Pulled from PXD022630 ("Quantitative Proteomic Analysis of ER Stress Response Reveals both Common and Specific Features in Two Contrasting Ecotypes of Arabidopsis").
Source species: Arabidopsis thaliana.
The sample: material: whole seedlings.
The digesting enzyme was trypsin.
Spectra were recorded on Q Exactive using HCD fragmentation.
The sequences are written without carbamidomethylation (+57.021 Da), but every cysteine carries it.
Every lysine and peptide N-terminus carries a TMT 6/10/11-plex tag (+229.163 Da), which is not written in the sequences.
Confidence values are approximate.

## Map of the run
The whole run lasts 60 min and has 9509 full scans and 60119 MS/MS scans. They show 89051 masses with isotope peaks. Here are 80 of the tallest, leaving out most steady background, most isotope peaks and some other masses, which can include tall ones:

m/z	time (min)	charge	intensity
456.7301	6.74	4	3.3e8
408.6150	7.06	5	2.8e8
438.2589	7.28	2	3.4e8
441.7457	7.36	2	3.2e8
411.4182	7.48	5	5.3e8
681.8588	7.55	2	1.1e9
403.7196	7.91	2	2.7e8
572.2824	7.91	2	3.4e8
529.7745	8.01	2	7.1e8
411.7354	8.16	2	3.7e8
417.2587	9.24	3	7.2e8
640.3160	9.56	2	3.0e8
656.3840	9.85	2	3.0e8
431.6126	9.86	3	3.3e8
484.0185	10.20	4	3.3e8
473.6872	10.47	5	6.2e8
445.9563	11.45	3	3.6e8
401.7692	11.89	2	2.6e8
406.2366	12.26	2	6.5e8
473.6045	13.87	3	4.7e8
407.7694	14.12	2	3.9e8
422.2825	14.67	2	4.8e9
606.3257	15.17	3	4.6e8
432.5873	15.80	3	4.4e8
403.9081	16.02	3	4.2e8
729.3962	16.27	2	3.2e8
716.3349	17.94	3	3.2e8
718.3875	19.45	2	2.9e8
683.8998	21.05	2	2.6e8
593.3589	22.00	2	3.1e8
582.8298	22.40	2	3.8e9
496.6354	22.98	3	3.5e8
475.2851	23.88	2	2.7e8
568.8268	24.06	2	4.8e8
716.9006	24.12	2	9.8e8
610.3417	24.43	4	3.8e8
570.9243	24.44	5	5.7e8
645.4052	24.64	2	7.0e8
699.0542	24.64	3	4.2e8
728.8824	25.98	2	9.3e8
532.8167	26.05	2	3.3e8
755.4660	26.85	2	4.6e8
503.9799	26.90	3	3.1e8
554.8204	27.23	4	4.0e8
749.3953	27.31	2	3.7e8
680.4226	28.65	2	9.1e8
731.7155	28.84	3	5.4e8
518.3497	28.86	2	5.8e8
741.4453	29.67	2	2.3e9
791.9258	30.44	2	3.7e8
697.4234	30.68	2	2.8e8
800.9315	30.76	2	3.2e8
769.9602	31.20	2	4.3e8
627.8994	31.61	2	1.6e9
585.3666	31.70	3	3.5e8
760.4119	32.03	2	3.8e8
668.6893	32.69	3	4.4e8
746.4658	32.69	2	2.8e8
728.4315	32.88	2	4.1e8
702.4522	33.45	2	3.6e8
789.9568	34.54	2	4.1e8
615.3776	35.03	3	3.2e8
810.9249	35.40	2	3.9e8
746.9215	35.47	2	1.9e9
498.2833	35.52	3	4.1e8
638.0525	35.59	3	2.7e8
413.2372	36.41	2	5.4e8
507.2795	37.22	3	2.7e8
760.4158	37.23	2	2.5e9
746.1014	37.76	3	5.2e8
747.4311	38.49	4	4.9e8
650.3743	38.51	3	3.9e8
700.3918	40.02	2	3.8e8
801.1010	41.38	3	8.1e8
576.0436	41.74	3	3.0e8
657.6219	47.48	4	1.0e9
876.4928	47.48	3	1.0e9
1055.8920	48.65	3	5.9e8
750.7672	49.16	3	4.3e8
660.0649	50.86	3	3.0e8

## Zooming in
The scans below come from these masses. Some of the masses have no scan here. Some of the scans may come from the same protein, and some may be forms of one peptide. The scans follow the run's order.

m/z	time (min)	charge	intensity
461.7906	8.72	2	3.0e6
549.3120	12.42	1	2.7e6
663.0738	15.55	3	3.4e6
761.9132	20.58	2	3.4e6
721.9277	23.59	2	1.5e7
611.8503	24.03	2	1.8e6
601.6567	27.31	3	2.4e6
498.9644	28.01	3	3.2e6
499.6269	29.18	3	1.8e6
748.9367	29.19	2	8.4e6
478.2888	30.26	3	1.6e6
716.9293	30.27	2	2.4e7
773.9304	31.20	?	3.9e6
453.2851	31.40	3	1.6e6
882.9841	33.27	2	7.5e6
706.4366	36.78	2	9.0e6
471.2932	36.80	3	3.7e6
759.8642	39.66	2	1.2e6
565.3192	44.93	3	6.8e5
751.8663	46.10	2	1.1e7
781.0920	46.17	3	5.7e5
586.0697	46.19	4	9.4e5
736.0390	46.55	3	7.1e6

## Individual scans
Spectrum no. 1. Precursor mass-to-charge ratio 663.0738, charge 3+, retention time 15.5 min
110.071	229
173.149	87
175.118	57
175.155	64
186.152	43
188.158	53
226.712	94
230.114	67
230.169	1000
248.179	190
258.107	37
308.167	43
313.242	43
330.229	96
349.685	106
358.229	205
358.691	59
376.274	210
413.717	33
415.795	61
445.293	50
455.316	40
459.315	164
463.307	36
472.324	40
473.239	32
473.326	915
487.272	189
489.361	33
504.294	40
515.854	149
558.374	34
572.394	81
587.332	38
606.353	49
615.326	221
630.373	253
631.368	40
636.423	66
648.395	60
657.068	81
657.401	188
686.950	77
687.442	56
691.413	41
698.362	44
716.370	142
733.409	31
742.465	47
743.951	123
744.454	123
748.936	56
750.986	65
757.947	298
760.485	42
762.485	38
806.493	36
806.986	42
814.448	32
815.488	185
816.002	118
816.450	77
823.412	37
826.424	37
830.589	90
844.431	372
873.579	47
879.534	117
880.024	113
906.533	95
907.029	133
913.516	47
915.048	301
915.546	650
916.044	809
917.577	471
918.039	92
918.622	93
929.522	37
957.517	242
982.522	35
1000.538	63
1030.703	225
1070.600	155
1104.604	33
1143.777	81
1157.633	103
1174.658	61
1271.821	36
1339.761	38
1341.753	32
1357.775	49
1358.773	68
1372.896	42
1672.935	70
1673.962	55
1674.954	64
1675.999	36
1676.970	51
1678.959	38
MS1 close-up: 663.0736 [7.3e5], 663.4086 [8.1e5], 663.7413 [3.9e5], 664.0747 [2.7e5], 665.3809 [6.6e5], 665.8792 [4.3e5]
What each peak is:
230.114 → internal-QT
230.169 → cleaved tag
258.107 → internal-EQ
330.229 → a1
358.229 → b1
376.274 → y1
415.795 → y3^2+
445.293 → internal-SK
455.316 → y2-H2O
459.315 → y4^2+
473.326 → y2
487.272 → b2
515.854 → y5^2+
558.374 → internal-LSK
572.394 → y6^2+
587.332 → a3
615.326 → b3
636.423 → y7^2+
657.068 → parent-H2O^3+
657.401 → parent-NH3^3+
686.950 → y8^2+
687.442 → y8^2+ isotope
698.362 → b4-H2O
716.370 → b4
742.465 → y9-NH3^2+
748.936 → b9-H2O^2+
750.986 → y9^2+
757.947 → b9^2+
806.986 → y10-NH3^2+
815.488 → y10^2+
816.002 → y10^2+ isotope
816.450 → a5
826.424 → b5-H2O
830.589 → y3
844.431 → b5
929.522 → a6
957.517 → b6
1030.703 → y5
1070.600 → b7
1143.777 → y6
1157.633 → b8
1271.821 → y7
1372.896 → y8
Proposed peptide: QEQTQILSKPK, probability 99%

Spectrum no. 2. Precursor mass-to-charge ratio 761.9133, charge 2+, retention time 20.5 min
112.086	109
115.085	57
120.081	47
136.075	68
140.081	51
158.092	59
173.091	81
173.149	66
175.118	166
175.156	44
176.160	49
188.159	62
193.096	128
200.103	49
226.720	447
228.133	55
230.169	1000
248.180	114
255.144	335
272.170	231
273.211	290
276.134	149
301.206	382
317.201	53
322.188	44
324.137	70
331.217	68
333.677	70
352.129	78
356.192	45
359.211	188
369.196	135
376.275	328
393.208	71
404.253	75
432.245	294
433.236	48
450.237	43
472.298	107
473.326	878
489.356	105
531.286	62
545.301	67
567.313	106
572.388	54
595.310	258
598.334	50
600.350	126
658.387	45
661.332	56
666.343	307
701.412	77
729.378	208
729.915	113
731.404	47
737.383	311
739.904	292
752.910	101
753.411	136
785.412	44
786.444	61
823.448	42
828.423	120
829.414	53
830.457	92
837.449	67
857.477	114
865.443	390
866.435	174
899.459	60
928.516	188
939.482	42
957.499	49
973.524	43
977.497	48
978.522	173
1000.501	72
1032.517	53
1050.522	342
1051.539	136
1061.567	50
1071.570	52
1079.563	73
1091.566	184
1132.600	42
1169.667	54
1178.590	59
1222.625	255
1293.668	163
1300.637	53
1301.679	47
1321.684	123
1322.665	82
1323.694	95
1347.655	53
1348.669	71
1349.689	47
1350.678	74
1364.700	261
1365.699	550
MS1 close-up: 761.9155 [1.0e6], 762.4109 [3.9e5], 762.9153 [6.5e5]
What each peak is: nothing assigned
Proposed peptide: no peptide assigned

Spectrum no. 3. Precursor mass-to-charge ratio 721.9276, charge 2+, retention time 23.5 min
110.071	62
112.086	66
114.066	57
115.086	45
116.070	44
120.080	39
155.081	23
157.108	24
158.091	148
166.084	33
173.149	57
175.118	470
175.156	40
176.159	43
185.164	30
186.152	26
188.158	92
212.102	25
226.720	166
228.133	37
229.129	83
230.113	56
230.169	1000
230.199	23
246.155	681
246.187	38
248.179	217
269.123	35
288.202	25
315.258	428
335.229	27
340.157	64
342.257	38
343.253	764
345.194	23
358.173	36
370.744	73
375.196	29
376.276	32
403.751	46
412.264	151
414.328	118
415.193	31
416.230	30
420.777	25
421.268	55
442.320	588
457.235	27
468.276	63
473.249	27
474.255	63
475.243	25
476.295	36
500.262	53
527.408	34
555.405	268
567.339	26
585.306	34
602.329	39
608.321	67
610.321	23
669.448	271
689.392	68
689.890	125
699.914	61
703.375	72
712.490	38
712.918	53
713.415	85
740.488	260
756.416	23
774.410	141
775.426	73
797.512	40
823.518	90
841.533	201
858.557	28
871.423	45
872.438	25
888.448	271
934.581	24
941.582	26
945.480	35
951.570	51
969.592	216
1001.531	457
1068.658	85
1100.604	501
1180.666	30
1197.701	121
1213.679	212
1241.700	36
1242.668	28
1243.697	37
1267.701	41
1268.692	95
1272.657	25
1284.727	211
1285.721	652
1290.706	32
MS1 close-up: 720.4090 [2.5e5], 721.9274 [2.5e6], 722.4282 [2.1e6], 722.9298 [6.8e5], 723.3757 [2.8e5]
What each peak is:
112.086 → Imm-R-NH3
157.108 → y1-H2O
158.091 → y1-NH3
175.118 → y1
212.102 → internal-TQ-H2O
228.133 → internal-IN
229.129 → y2-NH3
230.113 → internal-TQ
230.169 → cleaved tag
246.155 → y2
315.258 → a1
343.253 → b1
358.173 → y3-NH3
375.196 → y3
414.328 → a2
415.193 → internal-NATQ
442.320 → b2
457.235 → y4-NH3
527.408 → a3
555.405 → b3
602.329 → y5
669.448 → b4
703.375 → y6
712.490 → a5
712.918 → parent-H2O^2+
713.415 → parent-NH3^2+
740.488 → b5
774.410 → y7
775.426 → y7 isotope
823.518 → b6-H2O
841.533 → b6
871.423 → y8-NH3
872.438 → y8-NH3 isotope
888.448 → y8
941.582 → a7
951.570 → b7-H2O
969.592 → b7
1001.531 → y9
1068.658 → b8
1100.604 → y10
1180.666 → b9-NH3
1197.701 → b9
Proposed peptide: LVINATQVEAR, probability 99%

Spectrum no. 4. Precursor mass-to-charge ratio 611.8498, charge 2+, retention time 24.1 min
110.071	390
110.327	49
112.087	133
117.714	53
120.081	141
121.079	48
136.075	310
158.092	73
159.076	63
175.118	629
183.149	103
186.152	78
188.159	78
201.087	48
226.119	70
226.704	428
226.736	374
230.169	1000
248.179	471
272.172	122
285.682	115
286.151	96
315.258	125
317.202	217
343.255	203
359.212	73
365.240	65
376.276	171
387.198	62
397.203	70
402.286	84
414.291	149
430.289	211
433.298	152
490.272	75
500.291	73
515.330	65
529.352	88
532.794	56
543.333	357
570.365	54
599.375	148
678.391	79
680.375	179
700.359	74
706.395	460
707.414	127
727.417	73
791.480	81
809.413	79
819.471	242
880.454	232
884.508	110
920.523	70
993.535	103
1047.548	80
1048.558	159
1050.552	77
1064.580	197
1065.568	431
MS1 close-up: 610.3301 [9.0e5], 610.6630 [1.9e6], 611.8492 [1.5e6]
What each peak is:
112.087 → Imm-R-NH3
136.075 → Imm-Y
158.092 → y1-NH3
175.118 → y1
230.169 → cleaved tag
286.151 → y2-NH3
315.258 → a1
343.255 → b1
387.198 → y3-NH3
414.291 → b2
500.291 → y4-NH3
515.330 → a3
543.333 → b3
678.391 → a4
680.375 → y5
706.395 → b4
791.480 → a5
809.413 → y6
819.471 → b5
880.454 → y7
920.523 → b6
Proposed peptide: LAEYLTQR, probability 99%

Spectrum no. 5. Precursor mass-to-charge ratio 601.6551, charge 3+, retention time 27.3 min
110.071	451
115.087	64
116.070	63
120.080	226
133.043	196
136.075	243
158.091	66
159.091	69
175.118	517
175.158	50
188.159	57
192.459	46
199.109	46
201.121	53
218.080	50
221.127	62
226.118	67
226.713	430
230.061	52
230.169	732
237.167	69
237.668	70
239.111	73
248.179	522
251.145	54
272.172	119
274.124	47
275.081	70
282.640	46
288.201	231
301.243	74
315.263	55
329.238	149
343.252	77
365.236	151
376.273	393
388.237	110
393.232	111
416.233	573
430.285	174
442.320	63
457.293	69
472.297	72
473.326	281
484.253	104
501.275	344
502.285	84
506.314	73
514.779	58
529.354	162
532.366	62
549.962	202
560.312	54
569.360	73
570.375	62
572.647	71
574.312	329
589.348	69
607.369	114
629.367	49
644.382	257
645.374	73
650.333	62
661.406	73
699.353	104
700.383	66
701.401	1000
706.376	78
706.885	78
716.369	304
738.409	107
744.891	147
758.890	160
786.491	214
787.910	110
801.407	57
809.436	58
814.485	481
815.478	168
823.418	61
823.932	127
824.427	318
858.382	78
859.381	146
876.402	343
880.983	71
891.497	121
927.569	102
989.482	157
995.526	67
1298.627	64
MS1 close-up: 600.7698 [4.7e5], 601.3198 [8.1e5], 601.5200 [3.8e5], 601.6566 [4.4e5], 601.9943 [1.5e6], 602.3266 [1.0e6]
What each peak is:
133.043 → Imm-C(cam)
158.091 → y1-NH3
175.118 → y1
230.169 → cleaved tag
251.145 → y4^2+
301.243 → a1
329.238 → b1
430.285 → b2
484.253 → y4-NH3
501.275 → y4
502.285 → y4 isotope
529.354 → b3
644.382 → b4
701.401 → b5
716.369 → y6
786.491 → a6
814.485 → b6
815.478 → b6 isotope
858.382 → y7-H2O
859.381 → y7-NH3
876.402 → y7
927.569 → b7
989.482 → y8
Proposed peptide: VTVN[Deamidated]GILCNTPQTR, probability 99%

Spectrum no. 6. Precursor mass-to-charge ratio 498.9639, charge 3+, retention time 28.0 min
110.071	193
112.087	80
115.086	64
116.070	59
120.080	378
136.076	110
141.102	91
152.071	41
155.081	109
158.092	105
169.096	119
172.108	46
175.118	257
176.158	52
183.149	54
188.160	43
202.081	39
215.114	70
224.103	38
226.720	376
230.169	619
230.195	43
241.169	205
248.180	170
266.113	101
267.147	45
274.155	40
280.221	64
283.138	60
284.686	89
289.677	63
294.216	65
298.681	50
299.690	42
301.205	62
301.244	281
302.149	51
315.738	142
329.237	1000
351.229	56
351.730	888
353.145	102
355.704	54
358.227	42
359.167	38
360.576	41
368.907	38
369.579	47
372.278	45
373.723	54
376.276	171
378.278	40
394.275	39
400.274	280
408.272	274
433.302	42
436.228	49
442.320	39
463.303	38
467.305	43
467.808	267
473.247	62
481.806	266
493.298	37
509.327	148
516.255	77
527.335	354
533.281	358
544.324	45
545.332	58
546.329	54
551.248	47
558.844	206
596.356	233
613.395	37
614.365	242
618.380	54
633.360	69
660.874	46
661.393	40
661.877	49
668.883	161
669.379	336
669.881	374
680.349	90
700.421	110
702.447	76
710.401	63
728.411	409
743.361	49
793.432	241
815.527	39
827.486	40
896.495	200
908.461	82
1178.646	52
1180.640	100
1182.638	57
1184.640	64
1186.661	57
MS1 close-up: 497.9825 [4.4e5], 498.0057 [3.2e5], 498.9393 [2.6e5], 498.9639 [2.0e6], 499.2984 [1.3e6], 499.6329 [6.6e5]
What each peak is:
112.087 → Imm-R-NH3
120.080 → Imm-F
158.092 → y1-NH3
175.118 → y1
215.114 → y2-NH3
230.169 → cleaved tag
267.147 → y5^2+
294.216 → b1^2+
302.149 → internal-FPG
351.730 → b2^2+
359.167 → internal-PGFG
408.272 → b3^2+
436.228 → y4
481.806 → b4^2+
516.255 → y5-NH3
533.281 → y5
558.844 → b6^2+
680.349 → y6
702.447 → b2
793.432 → y7
815.527 → b3
908.461 → y8
Proposed peptide: KDLFPGFGR, probability 99%

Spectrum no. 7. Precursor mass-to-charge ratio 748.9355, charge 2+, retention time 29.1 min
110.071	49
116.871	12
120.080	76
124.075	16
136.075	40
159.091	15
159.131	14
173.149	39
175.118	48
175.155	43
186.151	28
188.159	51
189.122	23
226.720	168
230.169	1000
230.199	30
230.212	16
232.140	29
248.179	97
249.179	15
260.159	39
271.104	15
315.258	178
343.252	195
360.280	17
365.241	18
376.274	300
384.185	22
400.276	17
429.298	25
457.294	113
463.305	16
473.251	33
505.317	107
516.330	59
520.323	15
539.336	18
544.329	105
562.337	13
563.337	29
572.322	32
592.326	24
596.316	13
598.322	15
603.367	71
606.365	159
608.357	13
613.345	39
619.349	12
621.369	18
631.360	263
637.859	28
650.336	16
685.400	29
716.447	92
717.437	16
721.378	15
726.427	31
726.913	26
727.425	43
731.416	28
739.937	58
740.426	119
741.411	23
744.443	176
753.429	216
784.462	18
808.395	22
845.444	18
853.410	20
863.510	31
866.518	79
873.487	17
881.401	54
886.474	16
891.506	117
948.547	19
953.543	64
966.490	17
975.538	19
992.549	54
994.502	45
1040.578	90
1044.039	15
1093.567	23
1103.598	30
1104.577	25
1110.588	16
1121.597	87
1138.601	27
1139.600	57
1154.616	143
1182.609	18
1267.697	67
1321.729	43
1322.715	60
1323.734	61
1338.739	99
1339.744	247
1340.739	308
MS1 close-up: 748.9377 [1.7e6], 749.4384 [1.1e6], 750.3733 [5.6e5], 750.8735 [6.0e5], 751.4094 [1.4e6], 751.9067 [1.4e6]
What each peak is:
120.080 → Imm-F
230.169 → cleaved tag
315.258 → a1
343.252 → b1
376.274 → y1
429.298 → a2
457.294 → b2
505.317 → y2
516.330 → a3
544.329 → b3
603.367 → a4
606.365 → y3
613.345 → b4-H2O
631.360 → b4
716.447 → a5
726.427 → b5-H2O
727.425 → b5-NH3
739.937 → parent-H2O^2+
740.426 → parent-NH3^2+
744.443 → b5
753.429 → y4
863.510 → a6
866.518 → y5
873.487 → b6-H2O
891.506 → b6
953.543 → y6
975.538 → b7-NH3
992.549 → b7
1040.578 → y7
1103.598 → b8-H2O
1104.577 → b8-NH3
1121.597 → b8
1154.616 → y8
Proposed peptide: LNSSIFTEK, probability 99%

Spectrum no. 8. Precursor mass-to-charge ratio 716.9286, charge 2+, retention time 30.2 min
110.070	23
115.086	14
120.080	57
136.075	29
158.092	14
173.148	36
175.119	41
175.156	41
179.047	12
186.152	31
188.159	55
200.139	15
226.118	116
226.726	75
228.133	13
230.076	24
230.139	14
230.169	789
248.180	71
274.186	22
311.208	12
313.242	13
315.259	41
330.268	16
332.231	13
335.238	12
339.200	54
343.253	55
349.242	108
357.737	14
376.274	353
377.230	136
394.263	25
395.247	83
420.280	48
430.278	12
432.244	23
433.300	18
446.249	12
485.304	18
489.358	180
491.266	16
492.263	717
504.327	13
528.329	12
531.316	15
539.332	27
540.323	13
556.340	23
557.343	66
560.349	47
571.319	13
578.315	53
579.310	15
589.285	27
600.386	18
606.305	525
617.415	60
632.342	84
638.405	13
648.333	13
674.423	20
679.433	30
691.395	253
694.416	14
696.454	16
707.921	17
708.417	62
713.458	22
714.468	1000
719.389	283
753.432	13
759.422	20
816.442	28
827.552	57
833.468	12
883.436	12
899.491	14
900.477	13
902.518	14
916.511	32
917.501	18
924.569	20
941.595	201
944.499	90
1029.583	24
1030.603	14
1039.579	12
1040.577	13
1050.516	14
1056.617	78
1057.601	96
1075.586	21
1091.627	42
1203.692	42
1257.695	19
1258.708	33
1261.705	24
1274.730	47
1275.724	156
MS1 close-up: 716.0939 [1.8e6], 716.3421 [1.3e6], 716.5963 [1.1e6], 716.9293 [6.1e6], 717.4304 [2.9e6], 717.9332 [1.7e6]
What each peak is:
120.080 → Imm-F
200.139 → internal-NI-CO
226.118 → internal-PQ
228.133 → internal-NI
230.076 → internal-N[Deamidated]N
230.169 → cleaved tag
339.200 → internal-IPQ
349.242 → a1
357.737 → y4^2+
376.274 → y1
489.358 → y2
492.263 → b2
578.315 → a3
579.310 → a3 isotope
589.285 → b3-NH3
600.386 → y3-NH3
606.305 → b3
617.415 → y3
691.395 → a4
696.454 → y4-H2O
707.921 → parent-H2O^2+
708.417 → parent-NH3^2+
714.468 → y4
719.389 → b4
816.442 → b5
827.552 → y5
916.511 → a6
917.501 → a6 isotope
924.569 → y6-NH3
941.595 → y6
944.499 → b6
1039.579 → b7-H2O
1040.577 → b7-H2O isotope
1056.617 → y7
Proposed peptide: FN[Deamidated]NIPQIK, probability 99%

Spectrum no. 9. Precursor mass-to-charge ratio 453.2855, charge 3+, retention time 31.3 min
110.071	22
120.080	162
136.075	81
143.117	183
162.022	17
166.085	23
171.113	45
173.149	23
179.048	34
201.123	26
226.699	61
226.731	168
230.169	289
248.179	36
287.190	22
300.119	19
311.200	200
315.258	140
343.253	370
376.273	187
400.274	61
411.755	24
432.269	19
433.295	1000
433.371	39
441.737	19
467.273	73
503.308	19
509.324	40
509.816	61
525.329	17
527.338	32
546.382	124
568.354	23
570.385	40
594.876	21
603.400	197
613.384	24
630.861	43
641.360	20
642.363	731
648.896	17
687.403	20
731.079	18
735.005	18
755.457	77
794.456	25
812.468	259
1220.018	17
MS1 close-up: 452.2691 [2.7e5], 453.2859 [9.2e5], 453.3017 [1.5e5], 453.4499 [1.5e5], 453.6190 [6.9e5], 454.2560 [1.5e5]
What each peak is:
143.117 → internal-LG-CO
171.113 → internal-LG
230.169 → cleaved tag
300.119 → internal-PSD
315.258 → a1
343.253 → b1
376.273 → y1
433.295 → y2
509.324 → b3-H2O
527.338 → b3
546.382 → y3
603.400 → y4
642.363 → b4
794.456 → b6-H2O
812.468 → b6
Proposed peptide: LPSDLGLGK, probability 99%

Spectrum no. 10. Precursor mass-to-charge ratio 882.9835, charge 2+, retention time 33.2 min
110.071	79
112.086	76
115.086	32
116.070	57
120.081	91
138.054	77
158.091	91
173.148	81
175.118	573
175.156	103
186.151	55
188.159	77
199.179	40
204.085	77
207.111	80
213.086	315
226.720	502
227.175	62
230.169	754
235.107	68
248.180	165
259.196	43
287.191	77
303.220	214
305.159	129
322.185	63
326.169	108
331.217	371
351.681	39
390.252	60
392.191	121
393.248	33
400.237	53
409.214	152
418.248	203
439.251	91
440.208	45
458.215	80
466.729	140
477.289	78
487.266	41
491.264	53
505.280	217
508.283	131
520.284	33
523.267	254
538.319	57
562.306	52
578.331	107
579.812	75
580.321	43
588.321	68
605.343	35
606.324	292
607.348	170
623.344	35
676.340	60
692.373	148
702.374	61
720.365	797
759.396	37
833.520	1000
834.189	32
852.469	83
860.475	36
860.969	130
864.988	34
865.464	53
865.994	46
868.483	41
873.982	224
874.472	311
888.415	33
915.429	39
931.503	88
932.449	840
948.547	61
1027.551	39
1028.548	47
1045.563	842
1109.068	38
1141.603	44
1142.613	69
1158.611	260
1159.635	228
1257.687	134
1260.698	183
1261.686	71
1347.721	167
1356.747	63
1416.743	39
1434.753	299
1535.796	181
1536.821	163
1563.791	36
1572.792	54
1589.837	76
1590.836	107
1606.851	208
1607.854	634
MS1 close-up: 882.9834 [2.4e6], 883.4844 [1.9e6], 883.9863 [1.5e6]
What each peak is:
112.086 → Imm-R-NH3
120.081 → Imm-F
158.091 → y1-NH3
175.118 → y1
199.179 → internal-LI-CO
207.111 → internal-SF-CO
213.086 → internal-PD
227.175 → internal-LI
230.169 → cleaved tag
235.107 → internal-SF
303.220 → a1
305.159 → y2-NH3
322.185 → y2
326.169 → internal-PDL
331.217 → b1
390.252 → a2
392.191 → y3-NH3
400.237 → b2-H2O
409.214 → y3
418.248 → b2
439.251 → internal-PDLI
440.208 → internal-NPDL
477.289 → a3
487.266 → b3-H2O
491.264 → y4-NH3
505.280 → b3
508.283 → y4
538.319 → internal-PDLIV
578.331 → a4
580.321 → y10^2+
588.321 → b4-H2O
606.324 → b4
607.348 → y5
692.373 → a5
720.365 → b5
833.520 → y7
873.982 → parent-H2O^2+
874.472 → parent-NH3^2+
915.429 → b7-NH3
931.503 → y8-NH3
932.449 → b7
948.547 → y8
1141.603 → b9-NH3
1142.613 → y10-NH3
1158.611 → b9
1159.635 → y10
1257.687 → b10
1260.698 → y11
1261.686 → y11 isotope
1347.721 → y12
1356.747 → b11
1416.743 → y13-H2O
1434.753 → y13
1590.836 → b13
Proposed peptide: TSSTNPDLIVVSFR, probability 99%

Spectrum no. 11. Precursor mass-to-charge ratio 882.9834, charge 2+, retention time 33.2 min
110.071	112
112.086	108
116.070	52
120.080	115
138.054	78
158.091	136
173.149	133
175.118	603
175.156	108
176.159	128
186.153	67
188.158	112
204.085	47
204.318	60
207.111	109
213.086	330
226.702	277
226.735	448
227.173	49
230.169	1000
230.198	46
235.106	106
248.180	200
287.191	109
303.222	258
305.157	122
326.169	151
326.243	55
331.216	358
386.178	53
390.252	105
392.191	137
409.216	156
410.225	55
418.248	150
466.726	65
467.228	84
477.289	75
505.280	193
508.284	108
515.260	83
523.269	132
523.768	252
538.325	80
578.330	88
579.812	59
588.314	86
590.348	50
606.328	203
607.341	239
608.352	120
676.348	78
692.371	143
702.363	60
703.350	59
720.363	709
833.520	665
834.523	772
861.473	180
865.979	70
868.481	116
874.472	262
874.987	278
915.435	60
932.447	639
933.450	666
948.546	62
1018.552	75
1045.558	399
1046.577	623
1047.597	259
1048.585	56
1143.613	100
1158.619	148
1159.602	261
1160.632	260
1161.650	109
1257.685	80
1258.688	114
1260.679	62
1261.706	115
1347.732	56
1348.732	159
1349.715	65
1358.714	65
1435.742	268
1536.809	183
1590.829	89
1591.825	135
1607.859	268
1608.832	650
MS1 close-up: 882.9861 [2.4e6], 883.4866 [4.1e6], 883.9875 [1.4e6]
Same precursor as scan 10 and at about the same time. Shared peaks include scan 10's b13, y1, y3, y4, y7, y8, y11 and y12.
What each peak is:
112.086 → Imm-R-NH3
120.080 → Imm-F
158.091 → y1-NH3
175.118 → y1
230.169 → cleaved tag
303.222 → a1
305.157 → y2-NH3
326.169 → internal-PDL
326.243 → internal-LIV
331.216 → b1
390.252 → a2
392.191 → y3-NH3
409.216 → y3
410.225 → y3 isotope
418.248 → b2
477.289 → a3
505.280 → b3
508.284 → y4
538.325 → internal-PDLIV
578.330 → a4
588.314 → b4-H2O
606.328 → b4
692.371 → a5
702.363 → b5-H2O
703.350 → b5-NH3
720.363 → b5
833.520 → y7
874.472 → parent-NH3^2+
874.987 → parent-NH3^2+ isotope
915.435 → b7-NH3
932.447 → b7
933.450 → b7 isotope
948.546 → y8
1158.619 → b9
1257.685 → b10
1258.688 → b10 isotope
1260.679 → y11
1347.732 → y12
1590.829 → b13
1591.825 → b13 isotope
Proposed peptide: TSSTNPDLIVVSFR, probability 99%

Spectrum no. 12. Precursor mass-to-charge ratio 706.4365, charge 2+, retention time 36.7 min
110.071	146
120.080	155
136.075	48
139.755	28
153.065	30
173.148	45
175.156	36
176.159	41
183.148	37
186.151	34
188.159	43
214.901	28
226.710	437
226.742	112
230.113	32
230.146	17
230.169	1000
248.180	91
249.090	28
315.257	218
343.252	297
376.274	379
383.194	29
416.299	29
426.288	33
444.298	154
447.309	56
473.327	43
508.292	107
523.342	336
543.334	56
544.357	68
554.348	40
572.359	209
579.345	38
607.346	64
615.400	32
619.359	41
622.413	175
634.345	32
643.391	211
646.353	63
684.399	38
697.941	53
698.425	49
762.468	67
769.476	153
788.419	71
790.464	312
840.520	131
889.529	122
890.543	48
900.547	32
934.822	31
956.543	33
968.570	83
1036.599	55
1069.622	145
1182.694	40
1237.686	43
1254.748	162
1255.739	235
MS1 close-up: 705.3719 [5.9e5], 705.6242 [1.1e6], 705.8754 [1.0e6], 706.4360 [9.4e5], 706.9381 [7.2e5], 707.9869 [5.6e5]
What each peak is:
120.080 → Imm-F
230.113 → internal-TQ
230.169 → cleaved tag
315.257 → a1
343.252 → b1
376.274 → y1
416.299 → a2
426.288 → b2-H2O
444.298 → b2
523.342 → y2
544.357 → a3
554.348 → b3-H2O
572.359 → b3
615.400 → a4
622.413 → y3
643.391 → b4
762.468 → a5
769.476 → y4
790.464 → b5
840.520 → y5
889.529 → b6
890.543 → b6 isotope
968.570 → y6
1036.599 → b7
1069.622 → y7
Proposed peptide: LTQAFVFK, probability 99%

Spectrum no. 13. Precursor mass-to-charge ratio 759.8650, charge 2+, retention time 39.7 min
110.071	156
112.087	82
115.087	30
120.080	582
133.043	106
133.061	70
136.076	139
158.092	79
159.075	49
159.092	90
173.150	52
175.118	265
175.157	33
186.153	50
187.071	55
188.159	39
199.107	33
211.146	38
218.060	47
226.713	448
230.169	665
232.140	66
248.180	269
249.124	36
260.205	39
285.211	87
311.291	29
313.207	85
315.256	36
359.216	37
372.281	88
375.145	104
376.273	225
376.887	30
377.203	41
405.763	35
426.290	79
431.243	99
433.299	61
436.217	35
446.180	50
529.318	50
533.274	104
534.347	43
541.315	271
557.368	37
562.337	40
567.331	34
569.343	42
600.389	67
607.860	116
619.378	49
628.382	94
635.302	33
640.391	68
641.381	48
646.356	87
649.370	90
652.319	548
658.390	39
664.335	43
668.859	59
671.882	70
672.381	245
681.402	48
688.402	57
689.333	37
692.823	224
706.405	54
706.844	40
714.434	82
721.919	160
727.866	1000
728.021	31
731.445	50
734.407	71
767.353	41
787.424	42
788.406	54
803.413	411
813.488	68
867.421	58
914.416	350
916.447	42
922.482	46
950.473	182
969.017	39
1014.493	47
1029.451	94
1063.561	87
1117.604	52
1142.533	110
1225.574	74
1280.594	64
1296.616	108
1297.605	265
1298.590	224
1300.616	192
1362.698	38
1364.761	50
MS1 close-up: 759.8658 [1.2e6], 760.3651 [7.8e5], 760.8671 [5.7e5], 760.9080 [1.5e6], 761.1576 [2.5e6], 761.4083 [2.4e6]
What each peak is:
112.087 → Imm-R-NH3
120.080 → Imm-F
133.043 → Imm-C(cam)
158.092 → y1-NH3
175.118 → y1
230.169 → cleaved tag
232.140 → y2
375.145 → y3-NH3
377.203 → b1
426.290 → b2-CH4SO
541.315 → b3-CH4SO
635.302 → y5-NH3
652.319 → y5
727.866 → parent-CH4SO^2+
767.353 → y6
803.413 → b5-CH4SO
867.421 → b5
914.416 → y7
950.473 → b6-CH4SO
1014.493 → b6
1029.451 → y8
1063.561 → b7-CH4SO
1142.533 → y9
Proposed peptide: M[Oxidation]LDFDFLCGR, probability 99%

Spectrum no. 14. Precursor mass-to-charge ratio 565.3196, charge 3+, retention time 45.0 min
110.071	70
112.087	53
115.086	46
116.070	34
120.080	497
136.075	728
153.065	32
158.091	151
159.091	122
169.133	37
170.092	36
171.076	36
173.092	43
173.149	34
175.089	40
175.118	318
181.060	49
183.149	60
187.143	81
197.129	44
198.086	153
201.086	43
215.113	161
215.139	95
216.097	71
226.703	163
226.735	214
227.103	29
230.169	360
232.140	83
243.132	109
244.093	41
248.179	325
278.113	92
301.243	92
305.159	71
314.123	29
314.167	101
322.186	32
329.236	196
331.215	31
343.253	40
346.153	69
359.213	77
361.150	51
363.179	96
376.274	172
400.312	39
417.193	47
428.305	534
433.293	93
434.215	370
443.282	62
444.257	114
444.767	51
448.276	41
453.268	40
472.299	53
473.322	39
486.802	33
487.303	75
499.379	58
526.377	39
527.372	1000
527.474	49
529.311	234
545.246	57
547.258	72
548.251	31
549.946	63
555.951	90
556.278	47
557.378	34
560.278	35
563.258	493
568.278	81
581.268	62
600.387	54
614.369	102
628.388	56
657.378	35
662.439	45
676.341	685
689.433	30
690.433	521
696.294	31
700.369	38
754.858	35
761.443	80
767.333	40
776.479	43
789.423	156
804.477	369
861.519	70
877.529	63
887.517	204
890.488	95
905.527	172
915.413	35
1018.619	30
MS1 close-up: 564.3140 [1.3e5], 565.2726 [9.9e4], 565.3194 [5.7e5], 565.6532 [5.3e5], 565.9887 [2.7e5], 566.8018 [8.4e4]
What each peak is:
112.087 → Imm-R-NH3
136.075 → Imm-Y
158.091 → y1-NH3
173.092 → internal-EA-CO
175.118 → y1
187.143 → internal-TL-CO
197.129 → internal-TL-H2O
198.086 → internal-NT-H2O
201.086 → internal-EA
215.113 → y2-NH3
215.139 → internal-TL
216.097 → internal-NT
230.169 → cleaved tag
232.140 → y2
243.132 → internal-LE
278.113 → internal-YN
301.243 → a1
314.167 → internal-LEA
329.236 → b1
346.153 → y3-NH3
363.179 → y3
400.312 → a2
417.193 → y4-NH3
428.305 → b2
434.215 → y4
499.379 → a3
527.372 → b3
545.246 → y5-H2O
563.258 → y5
662.439 → a4
676.341 → y6
690.433 → b4
776.479 → a5
789.423 → y7
804.477 → b5
877.529 → a6
887.517 → b6-H2O
905.527 → b6
Proposed peptide: VVVYNTLLEAMGR, probability 99%

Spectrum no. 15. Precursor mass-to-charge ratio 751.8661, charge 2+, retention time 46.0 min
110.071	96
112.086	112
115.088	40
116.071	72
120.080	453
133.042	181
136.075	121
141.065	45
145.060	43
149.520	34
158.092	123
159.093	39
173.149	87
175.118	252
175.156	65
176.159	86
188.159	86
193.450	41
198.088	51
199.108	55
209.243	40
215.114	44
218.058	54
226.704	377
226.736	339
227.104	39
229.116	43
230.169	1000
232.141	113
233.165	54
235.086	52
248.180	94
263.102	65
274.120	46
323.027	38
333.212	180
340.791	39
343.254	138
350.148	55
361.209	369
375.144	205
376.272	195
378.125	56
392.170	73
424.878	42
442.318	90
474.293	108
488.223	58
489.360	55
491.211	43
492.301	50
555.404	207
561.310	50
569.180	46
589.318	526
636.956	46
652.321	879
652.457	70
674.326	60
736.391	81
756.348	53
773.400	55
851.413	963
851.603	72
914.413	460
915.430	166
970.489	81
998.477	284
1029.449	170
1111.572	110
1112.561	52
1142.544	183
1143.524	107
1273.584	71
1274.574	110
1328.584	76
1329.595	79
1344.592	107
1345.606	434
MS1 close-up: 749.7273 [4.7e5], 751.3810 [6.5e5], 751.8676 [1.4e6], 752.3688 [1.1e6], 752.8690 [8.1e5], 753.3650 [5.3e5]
Compared with scan 13, this peptide measures about 16.00 Da lighter. Recurring here: that scan's y1, y2, y5, y7, y8 and y9. Moved by the same mass: scan 13's b1 to 361.209, b5 to 851.413, b6 to 998.477.
What each peak is:
112.086 → Imm-R-NH3
120.080 → Imm-F
133.042 → Imm-C(cam)
158.092 → y1-NH3
159.093 → y1-NH3 isotope
175.118 → y1
215.114 → y2-NH3
218.058 → internal-CG
229.116 → internal-LD
230.169 → cleaved tag
232.141 → y2
263.102 → internal-DF
274.120 → internal-LC
333.212 → a1
361.209 → b1
375.144 → y3-NH3
378.125 → internal-DFD
392.170 → y3
474.293 → b2
488.223 → y4-NH3
491.211 → internal-LDFD
589.318 → b3
652.321 → y5
736.391 → b4
851.413 → b5
914.413 → y7
915.430 → y7 isotope
970.489 → a6
998.477 → b6
1029.449 → y8
1111.572 → b7
1112.561 → b7 isotope
1142.544 → y9
Proposed peptide: MLDFDFLCGR, probability 99%

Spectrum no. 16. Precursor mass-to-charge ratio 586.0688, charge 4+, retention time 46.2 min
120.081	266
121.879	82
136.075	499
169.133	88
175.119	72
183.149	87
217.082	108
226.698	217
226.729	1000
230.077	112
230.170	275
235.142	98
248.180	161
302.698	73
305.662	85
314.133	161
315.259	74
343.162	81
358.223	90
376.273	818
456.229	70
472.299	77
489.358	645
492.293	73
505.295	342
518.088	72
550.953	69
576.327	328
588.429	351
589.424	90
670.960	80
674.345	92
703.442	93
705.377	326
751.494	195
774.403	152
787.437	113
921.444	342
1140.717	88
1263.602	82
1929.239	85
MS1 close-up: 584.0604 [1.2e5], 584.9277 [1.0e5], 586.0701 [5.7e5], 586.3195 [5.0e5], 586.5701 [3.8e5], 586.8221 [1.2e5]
What each peak is:
120.081 → Imm-F
136.075 → Imm-Y
217.082 → internal-ES
230.077 → internal-DN
230.170 → cleaved tag
343.162 → internal-IDN
358.223 → b2
376.273 → y1
489.358 → y2
505.295 → b3
576.327 → b4
588.429 → y3
589.424 → y3 isotope
705.377 → b5
751.494 → y4
774.403 → b6-H2O
921.444 → b7
1263.602 → b10
Proposed peptide: GAFAESEIDNLDVYVLK, probability 99%

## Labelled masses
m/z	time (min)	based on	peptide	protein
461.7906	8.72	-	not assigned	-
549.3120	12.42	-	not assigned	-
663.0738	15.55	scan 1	QEQTQILSKPK	At5g46580
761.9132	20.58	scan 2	not assigned	-
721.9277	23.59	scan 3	LVINATQVEAR	At5g46580
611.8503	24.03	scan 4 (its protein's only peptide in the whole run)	LAEYLTQR	Alpha/beta-Hydrolases superfamily protein (A8MQE3) (rests on one peptide)
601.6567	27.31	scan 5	VTVN[Deamidated]GILCNTPQTR	SVR1
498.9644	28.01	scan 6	KDLFPGFGR	PAB
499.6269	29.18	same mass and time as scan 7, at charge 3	LNSSIFTEK	At5g46580
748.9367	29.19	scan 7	LNSSIFTEK	At5g46580
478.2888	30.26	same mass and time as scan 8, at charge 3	FN[Deamidated]NIPQIK	ACLB-1 (or a close relative)
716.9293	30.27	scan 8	FN[Deamidated]NIPQIK	ACLB-1 (or a close relative)
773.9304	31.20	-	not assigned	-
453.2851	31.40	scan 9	LPSDLGLGK	SVR1
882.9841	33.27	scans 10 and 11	TSSTNPDLIVVSFR	hypothetical protein (A0A7G2E0W2)
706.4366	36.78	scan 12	LTQAFVFK	hypothetical protein (A0A7G2E0W2)
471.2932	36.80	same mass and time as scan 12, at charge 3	LTQAFVFK	hypothetical protein (A0A7G2E0W2)
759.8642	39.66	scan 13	M[Oxidation]LDFDFLCGR	ACLB-1 (or a close relative)
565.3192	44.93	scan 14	VVVYNTLLEAMGR	At5g46580
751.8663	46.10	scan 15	MLDFDFLCGR	ACLB-1 (or a close relative)
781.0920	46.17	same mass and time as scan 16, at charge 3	GAFAESEIDNLDVYVLK	PAB
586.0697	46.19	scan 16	GAFAESEIDNLDVYVLK	PAB
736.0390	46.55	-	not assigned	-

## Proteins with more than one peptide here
- Scans 1, 3, 7 and 14: 4 peptides of Pentatricopeptide repeat-containing protein At5g46580, chloroplastic (At5g46580, Q9LS25). These scans cover residues 79-89, 129-137, 326-338 and 558-568 of its 711 residues.
- Scans 5 and 9: 2 peptides of Putative ribosomal large subunit pseudouridine synthase SVR1, chloroplastic (SVR1, Q8L960). These scans cover residues 186-199 and 386-394 of its 410 residues.
- Scans 6 and 16: 2 peptides of Protein IN CHLOROPLAST ATPASE BIOGENESIS, chloroplastic (PAB, Q94JY0). These scans cover residues 150-166 and 201-209 of its 330 residues.
- Scans 8, 13 and 15: 2 peptides of ATP-citrate synthase beta chain protein 1 (ACLB-1, Q9C522). These scans cover residues 26-35 and 217-224 of its 608 residues. Each could also come from a close relative.
- Scans 10, 11 and 12: 2 peptides of hypothetical protein (AT9943_LOCUS3214, A0A7G2E0W2). These scans cover residues 226-247 of its 516 residues.